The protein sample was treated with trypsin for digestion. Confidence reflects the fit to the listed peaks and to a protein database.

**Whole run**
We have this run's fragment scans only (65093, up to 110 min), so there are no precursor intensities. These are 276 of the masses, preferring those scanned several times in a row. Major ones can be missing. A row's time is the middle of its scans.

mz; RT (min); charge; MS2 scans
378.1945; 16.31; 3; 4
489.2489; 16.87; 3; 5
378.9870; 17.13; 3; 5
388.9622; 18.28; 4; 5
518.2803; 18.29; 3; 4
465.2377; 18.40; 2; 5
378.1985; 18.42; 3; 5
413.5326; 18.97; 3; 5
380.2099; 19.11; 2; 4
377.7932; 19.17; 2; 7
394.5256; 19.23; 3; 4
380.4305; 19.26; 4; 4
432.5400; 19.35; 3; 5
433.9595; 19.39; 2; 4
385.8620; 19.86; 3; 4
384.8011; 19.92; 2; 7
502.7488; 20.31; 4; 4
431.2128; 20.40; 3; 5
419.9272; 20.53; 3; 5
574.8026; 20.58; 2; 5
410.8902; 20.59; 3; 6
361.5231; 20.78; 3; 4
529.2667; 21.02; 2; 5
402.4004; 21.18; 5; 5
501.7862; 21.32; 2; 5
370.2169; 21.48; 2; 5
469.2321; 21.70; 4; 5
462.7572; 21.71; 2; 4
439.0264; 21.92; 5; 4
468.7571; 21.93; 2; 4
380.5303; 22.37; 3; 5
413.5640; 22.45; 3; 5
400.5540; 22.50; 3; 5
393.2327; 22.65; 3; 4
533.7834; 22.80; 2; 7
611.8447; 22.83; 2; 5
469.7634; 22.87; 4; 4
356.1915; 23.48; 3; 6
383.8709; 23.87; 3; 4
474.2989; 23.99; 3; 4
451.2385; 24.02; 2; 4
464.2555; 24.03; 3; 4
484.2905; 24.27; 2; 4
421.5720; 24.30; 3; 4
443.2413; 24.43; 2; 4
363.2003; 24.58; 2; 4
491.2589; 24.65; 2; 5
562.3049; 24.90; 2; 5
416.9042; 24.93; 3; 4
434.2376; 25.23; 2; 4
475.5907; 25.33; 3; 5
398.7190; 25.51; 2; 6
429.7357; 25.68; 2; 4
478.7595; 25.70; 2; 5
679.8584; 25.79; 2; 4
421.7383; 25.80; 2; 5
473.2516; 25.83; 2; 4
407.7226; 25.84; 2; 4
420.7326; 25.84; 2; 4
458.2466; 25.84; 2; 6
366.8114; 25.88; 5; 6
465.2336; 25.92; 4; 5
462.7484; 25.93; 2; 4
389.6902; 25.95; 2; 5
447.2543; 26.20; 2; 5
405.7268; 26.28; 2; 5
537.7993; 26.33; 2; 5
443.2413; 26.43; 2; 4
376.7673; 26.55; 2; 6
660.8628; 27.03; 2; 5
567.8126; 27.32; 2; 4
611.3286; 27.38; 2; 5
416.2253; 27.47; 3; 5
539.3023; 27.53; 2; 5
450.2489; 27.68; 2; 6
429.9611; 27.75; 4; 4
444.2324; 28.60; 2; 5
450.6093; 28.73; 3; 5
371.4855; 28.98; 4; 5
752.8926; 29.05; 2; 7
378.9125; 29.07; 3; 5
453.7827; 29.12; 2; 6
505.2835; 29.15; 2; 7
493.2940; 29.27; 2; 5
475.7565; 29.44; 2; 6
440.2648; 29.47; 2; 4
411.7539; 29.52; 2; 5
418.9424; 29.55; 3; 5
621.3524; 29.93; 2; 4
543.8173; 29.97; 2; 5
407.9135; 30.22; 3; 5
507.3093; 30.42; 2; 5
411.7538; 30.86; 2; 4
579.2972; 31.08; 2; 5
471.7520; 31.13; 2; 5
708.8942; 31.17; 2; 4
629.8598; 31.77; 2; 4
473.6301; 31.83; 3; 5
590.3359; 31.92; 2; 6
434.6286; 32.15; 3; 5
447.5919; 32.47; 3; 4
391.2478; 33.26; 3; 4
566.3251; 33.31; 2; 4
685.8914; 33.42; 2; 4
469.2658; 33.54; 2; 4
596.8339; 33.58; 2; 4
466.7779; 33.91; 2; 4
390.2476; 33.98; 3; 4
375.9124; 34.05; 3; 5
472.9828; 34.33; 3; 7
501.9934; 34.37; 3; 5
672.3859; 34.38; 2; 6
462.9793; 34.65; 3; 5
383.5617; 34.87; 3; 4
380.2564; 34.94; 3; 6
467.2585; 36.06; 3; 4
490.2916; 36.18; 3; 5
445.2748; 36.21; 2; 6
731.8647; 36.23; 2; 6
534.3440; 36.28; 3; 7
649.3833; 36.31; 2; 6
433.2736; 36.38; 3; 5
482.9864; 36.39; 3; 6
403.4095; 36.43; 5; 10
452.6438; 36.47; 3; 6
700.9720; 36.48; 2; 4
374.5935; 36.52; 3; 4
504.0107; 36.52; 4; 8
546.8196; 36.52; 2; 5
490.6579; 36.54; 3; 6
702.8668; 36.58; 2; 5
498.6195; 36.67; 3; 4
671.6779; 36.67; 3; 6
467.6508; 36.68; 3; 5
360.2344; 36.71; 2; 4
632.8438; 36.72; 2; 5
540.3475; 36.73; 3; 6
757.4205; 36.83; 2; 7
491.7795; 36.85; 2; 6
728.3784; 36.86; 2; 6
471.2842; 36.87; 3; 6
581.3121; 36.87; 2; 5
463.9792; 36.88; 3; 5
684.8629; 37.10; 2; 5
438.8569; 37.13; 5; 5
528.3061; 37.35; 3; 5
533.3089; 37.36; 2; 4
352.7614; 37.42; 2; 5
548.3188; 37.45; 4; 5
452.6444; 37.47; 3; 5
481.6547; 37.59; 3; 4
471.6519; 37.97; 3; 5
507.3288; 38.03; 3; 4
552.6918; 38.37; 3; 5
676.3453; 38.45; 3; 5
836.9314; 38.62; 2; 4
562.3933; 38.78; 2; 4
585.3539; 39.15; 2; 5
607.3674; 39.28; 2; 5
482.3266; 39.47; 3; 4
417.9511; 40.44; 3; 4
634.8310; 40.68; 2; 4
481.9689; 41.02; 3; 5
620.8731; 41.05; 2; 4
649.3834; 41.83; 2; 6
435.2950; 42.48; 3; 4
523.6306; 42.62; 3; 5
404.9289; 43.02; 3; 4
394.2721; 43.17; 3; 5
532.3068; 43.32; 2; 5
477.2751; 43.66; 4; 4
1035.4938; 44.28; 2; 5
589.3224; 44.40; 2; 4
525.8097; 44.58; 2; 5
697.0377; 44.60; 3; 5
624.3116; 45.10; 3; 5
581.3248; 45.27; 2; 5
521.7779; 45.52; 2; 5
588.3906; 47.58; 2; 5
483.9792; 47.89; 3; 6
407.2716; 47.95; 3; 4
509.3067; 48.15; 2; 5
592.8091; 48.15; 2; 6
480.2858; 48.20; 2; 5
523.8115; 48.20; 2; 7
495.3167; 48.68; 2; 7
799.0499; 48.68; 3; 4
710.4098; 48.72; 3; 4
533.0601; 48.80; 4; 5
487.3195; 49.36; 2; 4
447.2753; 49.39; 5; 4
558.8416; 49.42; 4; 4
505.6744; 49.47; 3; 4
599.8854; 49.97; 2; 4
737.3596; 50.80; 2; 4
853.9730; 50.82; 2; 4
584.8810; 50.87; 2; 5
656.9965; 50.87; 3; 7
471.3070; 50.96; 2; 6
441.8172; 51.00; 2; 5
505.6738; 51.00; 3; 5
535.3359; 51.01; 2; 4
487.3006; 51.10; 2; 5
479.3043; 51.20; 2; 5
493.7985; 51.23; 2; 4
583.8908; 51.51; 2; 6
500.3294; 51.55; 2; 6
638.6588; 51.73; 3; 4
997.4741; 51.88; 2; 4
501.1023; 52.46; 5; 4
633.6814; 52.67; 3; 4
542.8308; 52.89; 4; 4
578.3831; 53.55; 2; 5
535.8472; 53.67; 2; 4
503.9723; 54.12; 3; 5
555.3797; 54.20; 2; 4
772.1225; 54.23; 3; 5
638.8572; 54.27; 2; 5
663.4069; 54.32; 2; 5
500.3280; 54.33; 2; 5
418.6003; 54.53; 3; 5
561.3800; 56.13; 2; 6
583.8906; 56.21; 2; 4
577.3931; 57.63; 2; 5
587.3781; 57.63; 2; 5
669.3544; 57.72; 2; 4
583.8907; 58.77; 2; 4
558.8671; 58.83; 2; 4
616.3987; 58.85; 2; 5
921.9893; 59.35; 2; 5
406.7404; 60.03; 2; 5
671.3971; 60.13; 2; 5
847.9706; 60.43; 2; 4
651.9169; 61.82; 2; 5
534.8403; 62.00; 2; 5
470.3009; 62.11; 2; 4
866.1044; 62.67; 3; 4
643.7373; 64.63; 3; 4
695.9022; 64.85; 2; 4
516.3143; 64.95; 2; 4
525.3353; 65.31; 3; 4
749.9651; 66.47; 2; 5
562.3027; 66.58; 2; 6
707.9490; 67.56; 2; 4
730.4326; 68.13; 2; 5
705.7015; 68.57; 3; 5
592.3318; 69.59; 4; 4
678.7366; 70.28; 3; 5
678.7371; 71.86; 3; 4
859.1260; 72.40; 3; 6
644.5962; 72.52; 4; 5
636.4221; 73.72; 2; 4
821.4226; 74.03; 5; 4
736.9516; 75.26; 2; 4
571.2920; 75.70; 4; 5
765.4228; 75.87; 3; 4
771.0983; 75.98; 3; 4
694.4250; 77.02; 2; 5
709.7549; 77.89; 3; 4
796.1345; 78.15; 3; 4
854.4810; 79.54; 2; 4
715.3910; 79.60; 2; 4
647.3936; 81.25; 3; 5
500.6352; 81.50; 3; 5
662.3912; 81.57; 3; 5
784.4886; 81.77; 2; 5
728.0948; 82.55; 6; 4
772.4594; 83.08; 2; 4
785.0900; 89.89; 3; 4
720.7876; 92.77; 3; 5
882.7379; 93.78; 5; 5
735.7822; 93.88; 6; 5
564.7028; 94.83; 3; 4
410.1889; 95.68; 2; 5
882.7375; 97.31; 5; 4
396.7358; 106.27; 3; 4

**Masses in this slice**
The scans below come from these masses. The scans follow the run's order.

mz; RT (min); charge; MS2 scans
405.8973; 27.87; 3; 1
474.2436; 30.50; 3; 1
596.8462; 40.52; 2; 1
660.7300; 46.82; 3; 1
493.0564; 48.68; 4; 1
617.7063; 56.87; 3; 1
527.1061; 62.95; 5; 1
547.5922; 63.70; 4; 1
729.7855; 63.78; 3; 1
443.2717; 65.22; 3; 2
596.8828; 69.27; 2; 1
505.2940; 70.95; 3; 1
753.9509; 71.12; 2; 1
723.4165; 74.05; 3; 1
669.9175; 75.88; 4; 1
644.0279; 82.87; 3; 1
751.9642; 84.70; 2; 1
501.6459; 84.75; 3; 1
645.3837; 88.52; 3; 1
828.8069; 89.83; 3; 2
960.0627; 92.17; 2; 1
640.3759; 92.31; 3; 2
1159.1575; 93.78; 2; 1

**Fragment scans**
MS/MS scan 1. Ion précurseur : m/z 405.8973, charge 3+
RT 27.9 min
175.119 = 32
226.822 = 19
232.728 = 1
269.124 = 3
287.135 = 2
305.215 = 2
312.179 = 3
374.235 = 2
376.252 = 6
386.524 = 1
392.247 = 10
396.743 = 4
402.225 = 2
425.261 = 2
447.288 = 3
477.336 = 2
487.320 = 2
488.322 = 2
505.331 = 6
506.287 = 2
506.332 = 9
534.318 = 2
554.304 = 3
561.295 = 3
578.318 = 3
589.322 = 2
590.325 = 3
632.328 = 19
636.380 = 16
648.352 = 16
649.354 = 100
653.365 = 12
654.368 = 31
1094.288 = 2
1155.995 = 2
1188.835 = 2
Assignments: 175.12: y1, 305.22: cleaved tag, 312.18: y2, 376.25: b1, 425.26: y3, 447.29: b2, 534.32: b3, 554.30: y4
Ranking:
1) (+304.21)-AASQELHR (prob. 0.99)

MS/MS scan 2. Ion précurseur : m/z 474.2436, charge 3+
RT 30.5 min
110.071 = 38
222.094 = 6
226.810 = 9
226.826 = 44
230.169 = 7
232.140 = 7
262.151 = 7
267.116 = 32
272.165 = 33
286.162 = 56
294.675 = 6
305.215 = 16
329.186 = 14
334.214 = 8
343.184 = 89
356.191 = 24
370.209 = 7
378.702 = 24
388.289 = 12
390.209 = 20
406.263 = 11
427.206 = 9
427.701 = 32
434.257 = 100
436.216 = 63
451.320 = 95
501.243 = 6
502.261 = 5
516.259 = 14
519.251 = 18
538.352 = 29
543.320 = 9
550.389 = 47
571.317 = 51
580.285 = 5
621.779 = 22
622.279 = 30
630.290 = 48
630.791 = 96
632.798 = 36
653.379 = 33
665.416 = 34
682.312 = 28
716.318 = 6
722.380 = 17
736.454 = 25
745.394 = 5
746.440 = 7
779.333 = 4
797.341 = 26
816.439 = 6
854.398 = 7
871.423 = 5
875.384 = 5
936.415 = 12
Assignments: 262.15: y2, 305.22: cleaved tag, 370.21: b3^2, 390.21: y3, 501.24: y4-H2O, 516.26: b5^2, 519.25: y4, 580.29: b6^2, 682.31: y5, 722.38: b3-NH3, 779.33: y6-H2O, 797.34: y6, 936.42: y7-NH3
Ranking:
1) (+304.21)-YRDYEQSR (prob. 0.90)

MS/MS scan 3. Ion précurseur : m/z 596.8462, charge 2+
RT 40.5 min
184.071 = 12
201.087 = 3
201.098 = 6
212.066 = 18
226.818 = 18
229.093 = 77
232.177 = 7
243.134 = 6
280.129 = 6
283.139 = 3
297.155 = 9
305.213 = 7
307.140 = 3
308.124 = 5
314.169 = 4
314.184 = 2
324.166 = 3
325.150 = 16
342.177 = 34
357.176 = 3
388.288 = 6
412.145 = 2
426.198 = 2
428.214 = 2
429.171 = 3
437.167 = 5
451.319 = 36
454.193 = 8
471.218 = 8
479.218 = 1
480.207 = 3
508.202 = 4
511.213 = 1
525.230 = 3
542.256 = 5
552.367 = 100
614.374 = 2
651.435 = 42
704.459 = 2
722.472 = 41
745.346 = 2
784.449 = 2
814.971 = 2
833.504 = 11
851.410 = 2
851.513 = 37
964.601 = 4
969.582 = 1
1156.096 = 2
Assignments: 201.09: internal-EA, 201.10: a2, 212.07: b2-NH3, 229.09: b2, 243.13: internal-IE, 305.21: cleaved tag, 314.17: internal-IEA, 314.18: a3, 324.17: b3-H2O, 325.15: b3-NH3, 342.18: b3, 357.18: internal-NIE, 428.21: internal-NIEA, 451.32: y1, 454.19: b4-NH3, 471.22: b4, 525.23: b5-NH3, 542.26: b5, 552.37: y2, 651.44: y3, 704.46: y4-H2O, 722.47: y4, 833.50: y5-H2O, 851.51: y5, 964.60: y6
Ranking:
1) NNIEAVTK(+304.21) (prob. 0.99)

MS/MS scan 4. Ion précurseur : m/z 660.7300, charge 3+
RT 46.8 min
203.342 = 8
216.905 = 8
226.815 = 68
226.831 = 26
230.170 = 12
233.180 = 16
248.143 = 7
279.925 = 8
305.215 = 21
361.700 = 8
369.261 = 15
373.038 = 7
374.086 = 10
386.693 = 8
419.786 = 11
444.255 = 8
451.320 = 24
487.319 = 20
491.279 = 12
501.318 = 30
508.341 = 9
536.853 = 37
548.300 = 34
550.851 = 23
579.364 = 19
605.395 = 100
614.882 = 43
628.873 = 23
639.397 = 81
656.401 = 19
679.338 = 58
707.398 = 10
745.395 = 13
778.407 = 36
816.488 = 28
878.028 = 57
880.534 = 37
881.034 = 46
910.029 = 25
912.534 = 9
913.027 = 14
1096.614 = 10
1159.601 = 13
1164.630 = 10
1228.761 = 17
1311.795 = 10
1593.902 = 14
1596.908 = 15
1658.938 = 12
Assignments: 305.22: cleaved tag, 369.26: b1^2, 419.79: b2^2, 451.32: y1, 501.32: b3^2, 508.34: y2, 550.85: b4^2, 579.36: b5^2, 605.40: y3, 614.88: b6^2, 639.40: p-CH4SO^3, 816.49: y6-CH4SO, 1228.76: b6, 1311.80: b7-CH4SO
Ranking:
1) (+304.21)-K(+304.21)TYVGAM(+15.99)PGK(+304.21) (prob. 0.99)

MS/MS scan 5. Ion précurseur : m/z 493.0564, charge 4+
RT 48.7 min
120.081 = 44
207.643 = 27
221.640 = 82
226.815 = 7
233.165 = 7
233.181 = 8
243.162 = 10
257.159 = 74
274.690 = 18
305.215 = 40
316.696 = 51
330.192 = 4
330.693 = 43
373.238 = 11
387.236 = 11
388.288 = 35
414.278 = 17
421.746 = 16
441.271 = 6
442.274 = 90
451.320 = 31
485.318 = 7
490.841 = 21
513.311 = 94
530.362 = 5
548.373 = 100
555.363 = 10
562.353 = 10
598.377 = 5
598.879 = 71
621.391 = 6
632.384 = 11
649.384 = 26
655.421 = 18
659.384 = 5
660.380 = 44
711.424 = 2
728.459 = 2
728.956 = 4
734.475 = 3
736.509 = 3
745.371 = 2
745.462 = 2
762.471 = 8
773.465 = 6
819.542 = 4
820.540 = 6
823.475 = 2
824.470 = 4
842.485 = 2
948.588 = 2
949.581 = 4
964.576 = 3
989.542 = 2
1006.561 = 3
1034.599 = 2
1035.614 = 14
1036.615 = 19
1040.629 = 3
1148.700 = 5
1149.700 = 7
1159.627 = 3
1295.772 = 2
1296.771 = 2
Assignments: 120.08: imm(F), 221.64: b1^2, 257.16: b2^2, 274.69: y2^2, 305.22: cleaved tag, 330.69: b3^2, 387.24: b4^2, 414.28: a1, 421.75: b5-H2O^2, 442.27: b1, 451.32: y1, 485.32: a2, 490.84: y3^2, 513.31: b2, 530.36: y2-H2O, 548.37: y2, 555.36: y4^2, 562.35: internal-EK(+304.21), 598.88: y5^2, 632.38: a3, 649.38: internal-SEK(+304.21), 655.42: y6^2, 660.38: b3, 711.42: b7^2, 728.96: y7^2, 762.47: internal-ISEK(+304.21), 773.47: b4, 842.49: b5-H2O, 989.54: b6
Ranking:
1) (+304.21)-HAFISEK(+304.21)PK(+304.21) (prob. 0.99)

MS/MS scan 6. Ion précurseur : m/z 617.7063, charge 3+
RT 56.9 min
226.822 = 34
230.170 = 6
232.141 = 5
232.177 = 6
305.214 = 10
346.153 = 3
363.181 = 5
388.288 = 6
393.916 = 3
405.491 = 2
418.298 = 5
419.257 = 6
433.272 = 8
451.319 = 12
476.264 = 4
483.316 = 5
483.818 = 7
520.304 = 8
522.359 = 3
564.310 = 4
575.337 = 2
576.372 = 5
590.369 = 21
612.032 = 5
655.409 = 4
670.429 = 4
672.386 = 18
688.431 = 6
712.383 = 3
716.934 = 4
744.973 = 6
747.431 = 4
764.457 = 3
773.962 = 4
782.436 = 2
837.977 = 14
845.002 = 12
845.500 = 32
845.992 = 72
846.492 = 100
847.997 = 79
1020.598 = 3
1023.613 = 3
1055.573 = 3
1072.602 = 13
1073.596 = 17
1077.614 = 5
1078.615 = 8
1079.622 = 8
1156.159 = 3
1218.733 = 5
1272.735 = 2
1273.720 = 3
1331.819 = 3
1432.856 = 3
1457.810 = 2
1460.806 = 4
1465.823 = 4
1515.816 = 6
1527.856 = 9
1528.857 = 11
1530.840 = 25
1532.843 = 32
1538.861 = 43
Assignments: 232.14: y2, 305.21: cleaved tag, 346.15: y3-NH3, 363.18: y3, 419.26: b1, 476.26: y4, 520.30: b2, 575.34: y5, 590.37: b5^2, 612.03: p-NH3^3, 672.39: y6, 688.43: b7^2, 716.93: y10^2, 744.97: b8^2, 747.43: b4, 1218.73: y8, 1331.82: y9, 1432.86: y10
Ranking:
1) (+304.21)-NTLNK(+304.21)PVIMGR (prob. 0.90)

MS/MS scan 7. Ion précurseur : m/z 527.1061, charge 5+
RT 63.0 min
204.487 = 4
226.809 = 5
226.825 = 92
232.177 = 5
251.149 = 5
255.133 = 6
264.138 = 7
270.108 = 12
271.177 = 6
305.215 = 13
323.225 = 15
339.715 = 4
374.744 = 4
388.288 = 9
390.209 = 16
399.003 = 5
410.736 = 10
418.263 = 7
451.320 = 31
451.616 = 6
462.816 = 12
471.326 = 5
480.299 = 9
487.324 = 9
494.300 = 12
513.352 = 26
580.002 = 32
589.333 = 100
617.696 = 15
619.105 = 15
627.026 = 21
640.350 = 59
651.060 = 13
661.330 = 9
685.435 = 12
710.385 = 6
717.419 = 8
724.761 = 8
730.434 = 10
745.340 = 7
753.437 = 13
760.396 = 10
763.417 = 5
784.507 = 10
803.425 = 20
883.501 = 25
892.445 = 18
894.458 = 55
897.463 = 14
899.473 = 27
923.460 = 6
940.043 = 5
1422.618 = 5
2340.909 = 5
Assignments: 255.13: y4-H2O^2, 264.14: y4^2, 305.22: cleaved tag, 390.21: y3, 410.74: b4^2, 418.26: b5^3, 494.30: b7^3, 589.33: b10^3, 627.03: b11^3, 640.35: y5, 753.44: y6, 803.43: b4-NH3, 883.50: b10^2, 940.04: b11^2
Ranking:
1) (+304.21)-RLMDK(+304.21)VENGNIILHTNR (prob. 0.99)

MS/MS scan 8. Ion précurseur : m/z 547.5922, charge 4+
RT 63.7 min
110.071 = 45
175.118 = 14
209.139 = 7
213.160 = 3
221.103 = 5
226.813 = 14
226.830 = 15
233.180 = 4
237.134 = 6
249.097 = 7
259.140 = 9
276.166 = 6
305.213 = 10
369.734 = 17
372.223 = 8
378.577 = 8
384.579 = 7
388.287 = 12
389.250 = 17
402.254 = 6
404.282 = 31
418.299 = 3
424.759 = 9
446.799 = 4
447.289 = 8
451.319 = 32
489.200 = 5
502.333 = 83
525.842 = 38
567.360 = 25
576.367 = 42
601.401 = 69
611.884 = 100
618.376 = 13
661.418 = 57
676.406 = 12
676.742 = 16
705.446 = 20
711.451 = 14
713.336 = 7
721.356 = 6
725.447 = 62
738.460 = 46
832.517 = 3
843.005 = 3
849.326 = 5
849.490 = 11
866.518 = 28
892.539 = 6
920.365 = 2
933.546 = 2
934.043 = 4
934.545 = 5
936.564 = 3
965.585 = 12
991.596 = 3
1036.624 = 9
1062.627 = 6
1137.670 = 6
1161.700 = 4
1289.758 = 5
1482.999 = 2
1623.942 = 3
Assignments: 110.07: imm(H), 175.12: y1, 209.14: internal-HV-CO, 213.16: internal-VI, 237.13: internal-HV, 259.14: y2-NH3, 276.17: y2, 305.21: cleaved tag, 369.73: y6^2, 372.22: y3-NH3, 389.25: y3, 404.28: b1, 424.76: y7-H2O^2, 502.33: y4, 525.84: b4^2, 567.36: b5-H2O^2, 576.37: b5^2, 601.40: y5, 611.88: b6^2, 618.38: b3, 661.42: b7^2, 725.45: b8^2, 738.46: y6, 843.01: y12^2, 849.49: y7-NH3, 866.52: y7, 892.54: y13^2, 965.59: y8, 1036.62: y9, 1137.67: y10
Ranking:
1) (+304.21)-VVDK(+304.21)TAVQHVILTR (prob. 0.99)

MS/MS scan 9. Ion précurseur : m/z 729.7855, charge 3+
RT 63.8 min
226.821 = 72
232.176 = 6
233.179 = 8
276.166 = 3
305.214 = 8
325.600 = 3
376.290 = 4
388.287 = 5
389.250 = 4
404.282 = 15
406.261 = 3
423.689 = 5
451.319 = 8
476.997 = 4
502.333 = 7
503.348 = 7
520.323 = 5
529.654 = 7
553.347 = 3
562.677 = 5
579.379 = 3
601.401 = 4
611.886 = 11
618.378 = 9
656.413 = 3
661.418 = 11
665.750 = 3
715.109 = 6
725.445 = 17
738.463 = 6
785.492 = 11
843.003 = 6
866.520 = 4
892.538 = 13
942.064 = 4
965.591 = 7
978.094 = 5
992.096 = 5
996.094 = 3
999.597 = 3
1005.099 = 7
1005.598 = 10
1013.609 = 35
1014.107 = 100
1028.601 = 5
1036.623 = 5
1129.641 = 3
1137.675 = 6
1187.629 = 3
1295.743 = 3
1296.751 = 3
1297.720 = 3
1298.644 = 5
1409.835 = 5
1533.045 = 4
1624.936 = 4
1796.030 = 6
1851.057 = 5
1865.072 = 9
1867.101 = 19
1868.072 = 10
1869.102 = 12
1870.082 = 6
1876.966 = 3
Same neutral mass as scan 8, in a different charge state and at about the same time. Recurring here: that scan's y5, y6, y7, y8, y9, y10, y12^2 and y13^2.
Assignments: 276.17: y2, 305.21: cleaved tag, 376.29: a1, 389.25: y3, 404.28: b1, 502.33: y4, 503.35: b2, 601.40: y5, 611.89: b6^2, 618.38: b3, 661.42: b7^2, 725.45: b8^2, 738.46: y6, 785.49: y11^2, 843.00: y12^2, 866.52: y7, 892.54: y13^2, 965.59: y8, 1036.62: y9, 1137.68: y10
Ranking:
1) (+304.21)-VVDK(+304.21)TAVQHVILTR (prob. 0.99)

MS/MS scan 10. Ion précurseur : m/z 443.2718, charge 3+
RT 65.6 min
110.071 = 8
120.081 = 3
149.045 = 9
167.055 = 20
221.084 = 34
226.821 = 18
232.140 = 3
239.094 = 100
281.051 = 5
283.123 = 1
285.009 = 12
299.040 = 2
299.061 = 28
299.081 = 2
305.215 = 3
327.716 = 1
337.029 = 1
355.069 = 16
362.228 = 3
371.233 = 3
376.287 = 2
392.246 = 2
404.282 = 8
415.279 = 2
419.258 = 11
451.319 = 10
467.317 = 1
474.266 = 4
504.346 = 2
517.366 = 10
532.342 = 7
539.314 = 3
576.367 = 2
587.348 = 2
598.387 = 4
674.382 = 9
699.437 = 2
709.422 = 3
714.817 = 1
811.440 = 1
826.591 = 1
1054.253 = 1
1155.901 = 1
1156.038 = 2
Assignments: 110.07: imm(H), 232.14: y2, 305.22: cleaved tag, 327.72: b3^2, 362.23: b4-H2O^2, 371.23: b4^2, 376.29: a1, 404.28: b1, 474.27: y4, 517.37: b2, 587.35: y5, 674.38: y6, 811.44: y7
Ranking:
1) (+304.21)-VLHSILEGR (prob. 0.99)

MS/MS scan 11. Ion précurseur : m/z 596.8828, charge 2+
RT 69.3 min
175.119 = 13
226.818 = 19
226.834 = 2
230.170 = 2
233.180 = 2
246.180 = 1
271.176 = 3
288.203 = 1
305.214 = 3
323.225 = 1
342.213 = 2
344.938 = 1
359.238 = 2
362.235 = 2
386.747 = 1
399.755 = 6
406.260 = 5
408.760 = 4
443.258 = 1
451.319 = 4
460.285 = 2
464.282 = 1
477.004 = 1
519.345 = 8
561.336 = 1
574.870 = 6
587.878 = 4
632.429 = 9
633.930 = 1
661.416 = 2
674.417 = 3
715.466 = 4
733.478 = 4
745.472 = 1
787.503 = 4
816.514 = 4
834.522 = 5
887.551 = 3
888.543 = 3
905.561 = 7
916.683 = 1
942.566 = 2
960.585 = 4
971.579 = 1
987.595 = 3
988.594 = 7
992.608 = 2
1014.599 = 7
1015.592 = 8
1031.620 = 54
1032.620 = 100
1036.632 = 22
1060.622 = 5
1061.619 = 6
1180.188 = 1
Assignments: 175.12: y1, 271.18: y2-NH3, 288.20: y2, 305.21: cleaved tag, 342.21: y3-NH3, 359.24: y3, 406.26: b1, 443.26: y4-NH3, 460.29: y4, 519.35: b2, 561.34: y5, 587.88: p-H2O^2, 632.43: b3, 674.42: y6, 715.47: b4-H2O, 733.48: b4, 787.50: y7, 816.51: b5-H2O, 834.52: b5, 887.55: b6-H2O, 905.56: b6
Ranking:
1) (+304.21)-TLLTTALR (prob. 0.99)

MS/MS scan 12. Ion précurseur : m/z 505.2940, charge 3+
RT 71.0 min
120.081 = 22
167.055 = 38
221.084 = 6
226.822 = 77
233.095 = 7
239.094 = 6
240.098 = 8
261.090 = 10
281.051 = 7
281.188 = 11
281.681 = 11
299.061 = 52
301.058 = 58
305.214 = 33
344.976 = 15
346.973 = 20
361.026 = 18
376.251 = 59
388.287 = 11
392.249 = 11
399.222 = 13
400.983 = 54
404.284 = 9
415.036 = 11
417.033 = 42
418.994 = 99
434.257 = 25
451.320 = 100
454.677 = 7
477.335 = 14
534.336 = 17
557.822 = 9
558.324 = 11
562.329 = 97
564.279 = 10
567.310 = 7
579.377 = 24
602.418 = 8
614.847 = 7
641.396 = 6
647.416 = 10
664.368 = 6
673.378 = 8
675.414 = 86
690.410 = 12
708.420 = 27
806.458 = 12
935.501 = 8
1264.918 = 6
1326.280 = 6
Assignments: 281.68: y2-NH3^2, 305.21: cleaved tag, 376.25: b1, 451.32: y1, 534.34: a2, 562.33: b2, 579.38: y2, 647.42: a3, 675.41: b3, 690.41: y3-H2O, 708.42: y3, 806.46: b4, 935.50: b5
Ranking:
1) (+304.21)-AWLMEQK(+304.21) (prob. 0.99)

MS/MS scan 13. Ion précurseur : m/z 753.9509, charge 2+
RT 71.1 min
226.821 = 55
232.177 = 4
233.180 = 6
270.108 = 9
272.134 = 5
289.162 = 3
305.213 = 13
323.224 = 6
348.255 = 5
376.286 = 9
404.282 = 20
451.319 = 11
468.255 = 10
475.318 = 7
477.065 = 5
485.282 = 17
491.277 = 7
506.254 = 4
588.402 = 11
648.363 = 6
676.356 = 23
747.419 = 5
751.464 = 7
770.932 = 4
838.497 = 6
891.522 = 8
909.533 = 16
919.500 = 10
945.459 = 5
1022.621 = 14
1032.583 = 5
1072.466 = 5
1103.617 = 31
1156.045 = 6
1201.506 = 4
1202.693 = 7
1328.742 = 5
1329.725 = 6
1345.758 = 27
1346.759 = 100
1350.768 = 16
Assignments: 272.13: y2-NH3, 289.16: y2, 305.21: cleaved tag, 376.29: a1, 404.28: b1, 468.26: y4-NH3, 475.32: b2, 485.28: y4, 588.40: b3, 751.46: b4, 838.50: b5, 891.52: b6-H2O, 909.53: b6, 919.50: y8, 1022.62: b7, 1032.58: y9, 1103.62: y10
Ranking:
1) (+304.21)-VALYSAIPVNR (prob. 0.99)

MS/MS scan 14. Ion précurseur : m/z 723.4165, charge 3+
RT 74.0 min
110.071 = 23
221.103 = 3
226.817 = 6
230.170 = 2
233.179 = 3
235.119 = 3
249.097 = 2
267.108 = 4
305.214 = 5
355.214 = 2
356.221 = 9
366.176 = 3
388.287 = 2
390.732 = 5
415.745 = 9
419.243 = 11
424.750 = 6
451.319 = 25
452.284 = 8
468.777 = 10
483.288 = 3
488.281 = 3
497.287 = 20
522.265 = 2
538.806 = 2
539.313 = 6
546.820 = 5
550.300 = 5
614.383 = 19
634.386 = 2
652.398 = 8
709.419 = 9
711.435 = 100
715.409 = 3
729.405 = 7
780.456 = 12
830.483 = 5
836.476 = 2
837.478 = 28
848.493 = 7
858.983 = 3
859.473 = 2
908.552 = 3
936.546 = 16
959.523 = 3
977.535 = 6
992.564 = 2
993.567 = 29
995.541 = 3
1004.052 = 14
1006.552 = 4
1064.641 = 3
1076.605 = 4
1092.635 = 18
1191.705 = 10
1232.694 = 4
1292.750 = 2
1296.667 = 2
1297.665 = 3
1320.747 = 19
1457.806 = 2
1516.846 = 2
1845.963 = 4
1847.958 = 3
Assignments: 110.07: imm(H), 235.12: internal-HP, 249.10: internal-EH-H2O, 267.11: internal-EH, 305.21: cleaved tag, 356.22: y3^2, 366.18: internal-VEH, 424.75: y4^2, 451.32: y1, 452.28: b1, 538.81: y6^2, 539.31: b2, 614.38: y2, 634.39: b3-H2O, 652.40: b3, 709.42: b4, 711.44: y3, 729.41: b12^2, 780.46: b5, 830.48: y4-H2O, 837.48: b6, 848.49: y4, 858.98: y14^2, 908.55: a7, 936.55: b7, 959.52: y5-H2O, 977.54: y5, 993.57: b8, 1064.64: a9, 1076.61: y6, 1092.64: b9, 1191.71: b10, 1232.69: y8, 1292.75: a11, 1320.75: b11, 1457.81: b12, 1516.85: y12
Ranking:
1) (+304.21)-FSLGAGVGVVEHPYK(+304.21) (prob. 0.99)

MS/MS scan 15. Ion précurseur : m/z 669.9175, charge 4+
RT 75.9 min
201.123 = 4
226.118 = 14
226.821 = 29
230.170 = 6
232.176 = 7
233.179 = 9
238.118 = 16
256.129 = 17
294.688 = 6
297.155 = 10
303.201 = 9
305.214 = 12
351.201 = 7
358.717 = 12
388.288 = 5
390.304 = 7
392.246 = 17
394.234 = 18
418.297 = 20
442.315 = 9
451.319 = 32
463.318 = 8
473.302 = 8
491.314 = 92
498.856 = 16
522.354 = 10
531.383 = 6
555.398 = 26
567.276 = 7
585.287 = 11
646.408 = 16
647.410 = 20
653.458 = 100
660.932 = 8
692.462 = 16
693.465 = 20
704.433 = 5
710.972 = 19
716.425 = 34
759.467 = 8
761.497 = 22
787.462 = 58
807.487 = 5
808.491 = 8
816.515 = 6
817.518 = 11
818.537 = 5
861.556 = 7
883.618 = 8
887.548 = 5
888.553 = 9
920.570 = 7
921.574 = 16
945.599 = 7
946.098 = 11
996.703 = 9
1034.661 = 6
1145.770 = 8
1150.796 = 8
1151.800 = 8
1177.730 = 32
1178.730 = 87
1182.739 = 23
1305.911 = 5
Assignments: 201.12: internal-SL, 226.12: internal-PQ, 238.12: internal-PAS-H2O, 256.13: internal-PAS, 297.16: internal-PQA, 305.21: cleaved tag, 392.25: b1, 442.32: y2^2, 451.32: y1, 463.32: a2, 473.30: b2-H2O, 491.31: b2, 498.86: y3^2, 555.40: y4^2, 585.29: internal-PASLTD, 653.46: y6^2, 710.97: y7^2, 716.43: b4, 759.47: a5, 761.50: y8^2, 787.46: b5, 861.56: y10^2, 883.62: y2, 888.55: y11-NH3^2, 945.60: y12^2, 946.10: y12^2+i, 996.70: y3, 1305.91: y6
Ranking:
1) (+304.21)-SVPQAPASLTDPVILK(+304.21)K(+304.21) (prob. 0.99)

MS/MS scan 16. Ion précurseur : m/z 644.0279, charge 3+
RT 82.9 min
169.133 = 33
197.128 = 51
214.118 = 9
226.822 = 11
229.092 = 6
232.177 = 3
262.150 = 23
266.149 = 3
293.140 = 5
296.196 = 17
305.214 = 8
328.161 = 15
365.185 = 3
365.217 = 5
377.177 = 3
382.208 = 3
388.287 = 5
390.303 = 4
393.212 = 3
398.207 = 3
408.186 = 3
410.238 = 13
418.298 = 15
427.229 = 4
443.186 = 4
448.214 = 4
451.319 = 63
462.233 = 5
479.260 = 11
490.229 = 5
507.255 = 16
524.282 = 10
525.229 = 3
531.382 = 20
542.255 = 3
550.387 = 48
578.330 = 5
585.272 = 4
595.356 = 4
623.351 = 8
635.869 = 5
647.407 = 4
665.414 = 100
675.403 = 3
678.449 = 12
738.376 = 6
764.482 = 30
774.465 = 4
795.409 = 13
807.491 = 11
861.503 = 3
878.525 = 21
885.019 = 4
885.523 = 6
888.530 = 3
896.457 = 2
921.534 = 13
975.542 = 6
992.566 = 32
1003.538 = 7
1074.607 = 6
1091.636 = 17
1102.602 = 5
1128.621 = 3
Assignments: 262.15: y2, 293.14: y5^2, 305.21: cleaved tag, 377.18: y3, 390.30: a1, 398.21: y7^2, 418.30: b1, 448.21: y4, 531.38: b2, 585.27: y5, 678.45: b3, 795.41: y7, 807.49: b4, 896.46: y8, 921.53: b5
Ranking:
1) (+304.21)-ILFENLTPLHAN(+0.98)SR (prob. 0.98)

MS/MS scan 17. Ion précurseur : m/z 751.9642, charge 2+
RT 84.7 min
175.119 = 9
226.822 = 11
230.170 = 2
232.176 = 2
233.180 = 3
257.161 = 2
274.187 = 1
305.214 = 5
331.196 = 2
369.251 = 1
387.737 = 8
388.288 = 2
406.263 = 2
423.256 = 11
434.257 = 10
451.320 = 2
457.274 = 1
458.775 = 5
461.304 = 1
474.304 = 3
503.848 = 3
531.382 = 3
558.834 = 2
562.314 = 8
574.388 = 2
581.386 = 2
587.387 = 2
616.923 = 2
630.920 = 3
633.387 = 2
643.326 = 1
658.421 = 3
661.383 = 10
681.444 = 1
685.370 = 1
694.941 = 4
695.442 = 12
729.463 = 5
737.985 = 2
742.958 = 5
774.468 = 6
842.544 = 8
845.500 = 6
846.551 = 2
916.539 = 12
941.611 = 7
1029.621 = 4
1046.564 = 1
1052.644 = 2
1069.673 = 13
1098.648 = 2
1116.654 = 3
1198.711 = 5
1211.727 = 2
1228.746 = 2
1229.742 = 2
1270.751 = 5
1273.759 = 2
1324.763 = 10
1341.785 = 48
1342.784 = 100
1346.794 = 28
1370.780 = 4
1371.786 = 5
Assignments: 175.12: y1, 257.16: y2-NH3, 274.19: y2, 305.21: cleaved tag, 369.25: internal-LAAI, 406.26: a1, 434.26: b1, 457.27: y4-NH3, 474.30: y4, 562.31: b2, 587.39: y5, 633.39: a3, 658.42: y6, 661.38: b3, 729.46: y7, 742.96: p-H2O^2, 774.47: b4, 842.54: y8, 845.50: b5, 916.54: b6, 941.61: y9, 1029.62: b7, 1052.64: y10-NH3, 1069.67: y10, 1098.65: b8-H2O, 1116.65: b8, 1211.73: b9-H2O, 1229.74: b9
Ranking:
1) (+304.21)-EQVLAAISLVR (prob. 0.99)

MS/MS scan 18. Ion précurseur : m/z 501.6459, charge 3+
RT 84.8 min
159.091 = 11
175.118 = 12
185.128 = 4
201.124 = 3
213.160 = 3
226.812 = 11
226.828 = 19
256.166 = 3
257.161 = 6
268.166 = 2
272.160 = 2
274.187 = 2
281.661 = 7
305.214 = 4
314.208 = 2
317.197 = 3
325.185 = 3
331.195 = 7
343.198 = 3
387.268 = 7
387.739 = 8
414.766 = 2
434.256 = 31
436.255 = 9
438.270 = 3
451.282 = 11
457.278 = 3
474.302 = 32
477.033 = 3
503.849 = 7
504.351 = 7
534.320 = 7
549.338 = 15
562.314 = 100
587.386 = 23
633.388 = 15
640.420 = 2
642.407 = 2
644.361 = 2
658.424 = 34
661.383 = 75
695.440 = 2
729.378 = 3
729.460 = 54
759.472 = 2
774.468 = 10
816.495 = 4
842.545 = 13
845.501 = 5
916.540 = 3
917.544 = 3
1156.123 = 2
Same neutral mass as scan 17, in a different charge state and at about the same time. The peaks in common include scan 17's b6, y1, y2, y4, y5, y6, y7 and y8.
Assignments: 175.12: y1, 185.13: internal-LA, 201.12: internal-IS, 213.16: internal-VL, 256.17: internal-LAA, 257.16: y2-NH3, 272.16: internal-AIS, 274.19: y2, 305.21: cleaved tag, 314.21: internal-ISL, 343.20: internal-AAIS, 387.27: y3, 434.26: b1, 457.28: y4-NH3, 474.30: y4, 534.32: a2, 562.31: b2, 587.39: y5, 633.39: a3, 644.36: b3-NH3, 658.42: y6, 661.38: b3, 729.46: y7, 774.47: b4, 842.55: y8, 845.50: b5, 916.54: b6
Ranking:
1) (+304.21)-EQVLAAISLVR (prob. 0.99)

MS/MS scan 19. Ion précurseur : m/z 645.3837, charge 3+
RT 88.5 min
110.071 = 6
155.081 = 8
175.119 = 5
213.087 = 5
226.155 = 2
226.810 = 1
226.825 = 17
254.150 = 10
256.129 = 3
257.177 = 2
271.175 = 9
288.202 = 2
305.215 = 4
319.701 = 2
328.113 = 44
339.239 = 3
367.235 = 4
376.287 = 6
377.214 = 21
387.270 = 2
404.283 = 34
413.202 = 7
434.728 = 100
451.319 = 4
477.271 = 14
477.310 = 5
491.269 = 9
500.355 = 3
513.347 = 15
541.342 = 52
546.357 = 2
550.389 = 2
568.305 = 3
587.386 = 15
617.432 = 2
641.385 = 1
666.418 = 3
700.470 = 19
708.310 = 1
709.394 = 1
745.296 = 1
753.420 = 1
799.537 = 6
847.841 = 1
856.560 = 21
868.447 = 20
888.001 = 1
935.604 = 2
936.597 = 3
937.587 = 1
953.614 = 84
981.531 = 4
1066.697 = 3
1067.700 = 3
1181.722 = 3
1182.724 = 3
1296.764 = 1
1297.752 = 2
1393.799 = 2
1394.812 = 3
Assignments: 110.07: imm(H), 155.08: internal-PG, 175.12: y1, 213.09: internal-PD, 254.15: internal-PGV, 271.18: b2^2, 288.20: y2, 305.22: cleaved tag, 319.70: b3^2, 328.11: internal-PDD, 367.24: internal-IPGV, 376.29: a1, 377.21: b4^2, 387.27: y3, 404.28: b1, 434.73: b5^2, 477.31: y9^2, 491.27: b6^2, 500.36: y4, 513.35: a2, 541.34: b2, 568.31: b8^2, 587.39: y5, 700.47: y6, 753.42: b4, 799.54: y7, 856.56: y8, 868.45: b5, 935.60: y9-H2O, 953.61: y9, 981.53: b6, 1066.70: y10, 1067.70: y10+i, 1181.72: y11, 1182.72: y11+i, 1393.80: y13, 1394.81: y13+i
Ranking:
1) (+304.21)-VHPDDIPGVISLVLR (prob. 0.99)

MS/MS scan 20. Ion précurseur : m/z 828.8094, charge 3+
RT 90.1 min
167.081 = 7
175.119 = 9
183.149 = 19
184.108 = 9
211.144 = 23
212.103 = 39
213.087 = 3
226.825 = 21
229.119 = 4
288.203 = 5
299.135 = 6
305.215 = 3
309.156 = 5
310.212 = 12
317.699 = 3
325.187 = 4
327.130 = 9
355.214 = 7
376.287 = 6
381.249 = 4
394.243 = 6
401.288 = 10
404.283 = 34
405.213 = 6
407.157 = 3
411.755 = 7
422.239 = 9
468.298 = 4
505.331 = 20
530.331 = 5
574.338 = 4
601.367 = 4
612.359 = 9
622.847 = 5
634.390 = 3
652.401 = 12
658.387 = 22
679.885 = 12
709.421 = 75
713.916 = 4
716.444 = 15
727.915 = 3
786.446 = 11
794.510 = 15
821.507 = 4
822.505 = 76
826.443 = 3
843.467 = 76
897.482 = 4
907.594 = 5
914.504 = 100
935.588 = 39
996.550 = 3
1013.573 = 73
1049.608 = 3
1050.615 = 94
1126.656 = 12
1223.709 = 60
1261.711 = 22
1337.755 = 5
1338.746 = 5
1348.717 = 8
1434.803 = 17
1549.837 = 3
Assignments: 175.12: y1, 183.15: internal-PL-CO, 184.11: internal-PN-CO, 211.14: internal-PL, 212.10: internal-PN, 213.09: internal-DP, 229.12: internal-ID, 288.20: y2, 305.22: cleaved tag, 309.16: internal-PNP, 310.21: internal-PLV, 325.19: internal-NPL, 327.13: internal-DPN, 376.29: a1, 381.25: internal-PLVA, 401.29: y3, 404.28: b1, 422.24: y8^2, 505.33: b2, 530.33: y4, 601.37: y5, 612.36: y12^2, 634.39: b3-H2O, 652.40: b3, 658.39: y6, 709.42: b4, 786.45: y7, 794.51: a5, 822.51: b5, 826.44: y8-NH3, 843.47: y8, 897.48: y9-NH3, 907.59: a6, 914.50: y9, 935.59: b6, 996.55: y10-NH3, 1013.57: y10, 1050.62: b7, 1126.66: y11, 1223.71: y12, 1261.71: b9, 1337.76: y13, 1434.80: y14, 1549.84: y15
Ranking:
1) (+304.21)-VTFGLIDPNPLVAGQGAEILR (prob. 0.99)

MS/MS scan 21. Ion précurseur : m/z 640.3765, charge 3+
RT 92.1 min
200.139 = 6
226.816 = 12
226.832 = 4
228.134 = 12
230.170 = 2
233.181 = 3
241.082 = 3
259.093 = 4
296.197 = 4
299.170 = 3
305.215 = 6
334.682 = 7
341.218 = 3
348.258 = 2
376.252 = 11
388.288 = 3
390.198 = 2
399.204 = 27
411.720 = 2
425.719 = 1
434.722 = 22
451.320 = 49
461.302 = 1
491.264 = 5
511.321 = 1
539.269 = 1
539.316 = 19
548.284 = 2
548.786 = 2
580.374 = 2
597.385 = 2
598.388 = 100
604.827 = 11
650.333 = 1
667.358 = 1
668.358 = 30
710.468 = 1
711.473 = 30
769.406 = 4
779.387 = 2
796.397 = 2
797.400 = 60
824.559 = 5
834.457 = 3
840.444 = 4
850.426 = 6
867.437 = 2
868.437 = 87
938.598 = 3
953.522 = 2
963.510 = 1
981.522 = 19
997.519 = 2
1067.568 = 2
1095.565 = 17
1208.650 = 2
Assignments: 200.14: internal-LN-CO, 228.13: internal-LN, 241.08: internal-EE-H2O, 259.09: internal-EE, 299.17: internal-ALN, 305.22: cleaved tag, 341.22: internal-LNL, 348.26: a1, 376.25: b1, 451.32: y1, 511.32: a2, 539.32: b2, 580.37: y2-H2O, 598.39: y2, 668.36: b3, 711.47: y3, 769.41: a4, 779.39: b4-H2O, 797.40: b4, 824.56: y4, 840.44: a5, 850.43: b5-H2O, 868.44: b5, 938.60: y5, 953.52: a6, 963.51: b6-H2O, 981.52: b6, 1067.57: a7, 1095.57: b7, 1208.65: b8
Ranking:
1) (+304.21)-AYEEALNLLFK(+304.21) (prob. 0.99)

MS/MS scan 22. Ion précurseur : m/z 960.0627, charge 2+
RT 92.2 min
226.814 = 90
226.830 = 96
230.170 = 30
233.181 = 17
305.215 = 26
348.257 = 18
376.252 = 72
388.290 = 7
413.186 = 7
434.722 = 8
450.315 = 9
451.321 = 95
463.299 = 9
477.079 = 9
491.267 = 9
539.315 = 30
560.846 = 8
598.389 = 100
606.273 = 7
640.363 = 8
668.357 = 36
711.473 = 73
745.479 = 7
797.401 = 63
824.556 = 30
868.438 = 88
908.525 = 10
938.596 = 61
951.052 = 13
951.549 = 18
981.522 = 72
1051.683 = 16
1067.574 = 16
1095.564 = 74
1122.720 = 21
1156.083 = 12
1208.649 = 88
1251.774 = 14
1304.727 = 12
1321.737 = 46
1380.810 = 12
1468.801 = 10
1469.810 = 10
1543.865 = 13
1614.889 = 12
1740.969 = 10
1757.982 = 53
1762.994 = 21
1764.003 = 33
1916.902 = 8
Same neutral mass as scan 21, at another charge and at about the same time. The peaks in common include that scan's b6, b7, b8, y1, y2, y3, y4 and y5.
Assignments: 305.22: cleaved tag, 348.26: a1, 376.25: b1, 451.32: y1, 539.32: b2, 598.39: y2, 640.36: a3, 668.36: b3, 711.47: y3, 797.40: b4, 824.56: y4, 868.44: b5, 938.60: y5, 951.05: p-H2O^2, 951.55: p-NH3^2, 981.52: b6, 1051.68: y6, 1067.57: a7, 1095.56: b7, 1122.72: y7, 1208.65: b8, 1251.77: y8, 1321.74: b9, 1380.81: y9, 1468.80: b10, 1469.81: b10+i, 1543.87: y10
Ranking:
1) (+304.21)-AYEEALNLLFK(+304.21) (prob. 0.99)

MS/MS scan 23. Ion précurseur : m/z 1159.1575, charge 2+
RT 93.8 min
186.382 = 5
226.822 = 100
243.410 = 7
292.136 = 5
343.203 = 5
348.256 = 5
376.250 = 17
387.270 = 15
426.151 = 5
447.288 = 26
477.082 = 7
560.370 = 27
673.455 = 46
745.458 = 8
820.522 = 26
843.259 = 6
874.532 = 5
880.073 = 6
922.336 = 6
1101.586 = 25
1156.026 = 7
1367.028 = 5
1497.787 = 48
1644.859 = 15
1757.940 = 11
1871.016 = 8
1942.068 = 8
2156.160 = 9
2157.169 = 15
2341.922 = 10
Assignments: 348.26: a1, 376.25: b1, 387.27: y3, 447.29: b2, 560.37: b3, 673.46: b4, 820.52: b5, 1101.59: y10, 1497.79: y14, 1644.86: y15, 1757.94: y16, 1871.02: y17, 1942.07: y18
Ranking:
1) (+304.21)-AALLFPLADANVVSEDVLR (prob. 0.90)

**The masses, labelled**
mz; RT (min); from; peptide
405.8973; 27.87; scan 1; (+304.21)-AASQELHR
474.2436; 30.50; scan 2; (+304.21)-YRDYEQSR
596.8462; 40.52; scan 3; NNIEAVTK(+304.21)
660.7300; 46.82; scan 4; (+304.21)-K(+304.21)TYVGAM(+15.99)PGK(+304.21)
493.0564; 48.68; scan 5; (+304.21)-HAFISEK(+304.21)PK(+304.21)
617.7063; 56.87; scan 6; (+304.21)-NTLNK(+304.21)PVIMGR
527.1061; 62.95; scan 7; (+304.21)-RLMDK(+304.21)VENGNIILHTNR
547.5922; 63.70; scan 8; (+304.21)-VVDK(+304.21)TAVQHVILTR
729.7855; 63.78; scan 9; (+304.21)-VVDK(+304.21)TAVQHVILTR
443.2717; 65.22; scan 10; (+304.21)-VLHSILEGR
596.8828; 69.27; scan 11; (+304.21)-TLLTTALR
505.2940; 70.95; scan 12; (+304.21)-AWLMEQK(+304.21)
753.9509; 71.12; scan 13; (+304.21)-VALYSAIPVNR
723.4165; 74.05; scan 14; (+304.21)-FSLGAGVGVVEHPYK(+304.21)
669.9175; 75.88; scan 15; (+304.21)-SVPQAPASLTDPVILK(+304.21)K(+304.21)
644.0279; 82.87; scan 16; (+304.21)-ILFENLTPLHAN(+0.98)SR
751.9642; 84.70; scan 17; (+304.21)-EQVLAAISLVR
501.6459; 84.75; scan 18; (+304.21)-EQVLAAISLVR
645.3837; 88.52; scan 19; (+304.21)-VHPDDIPGVISLVLR
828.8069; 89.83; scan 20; (+304.21)-VTFGLIDPNPLVAGQGAEILR
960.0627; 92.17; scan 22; (+304.21)-AYEEALNLLFK(+304.21)
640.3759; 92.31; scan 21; (+304.21)-AYEEALNLLFK(+304.21)
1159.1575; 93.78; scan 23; (+304.21)-AALLFPLADANVVSEDVLR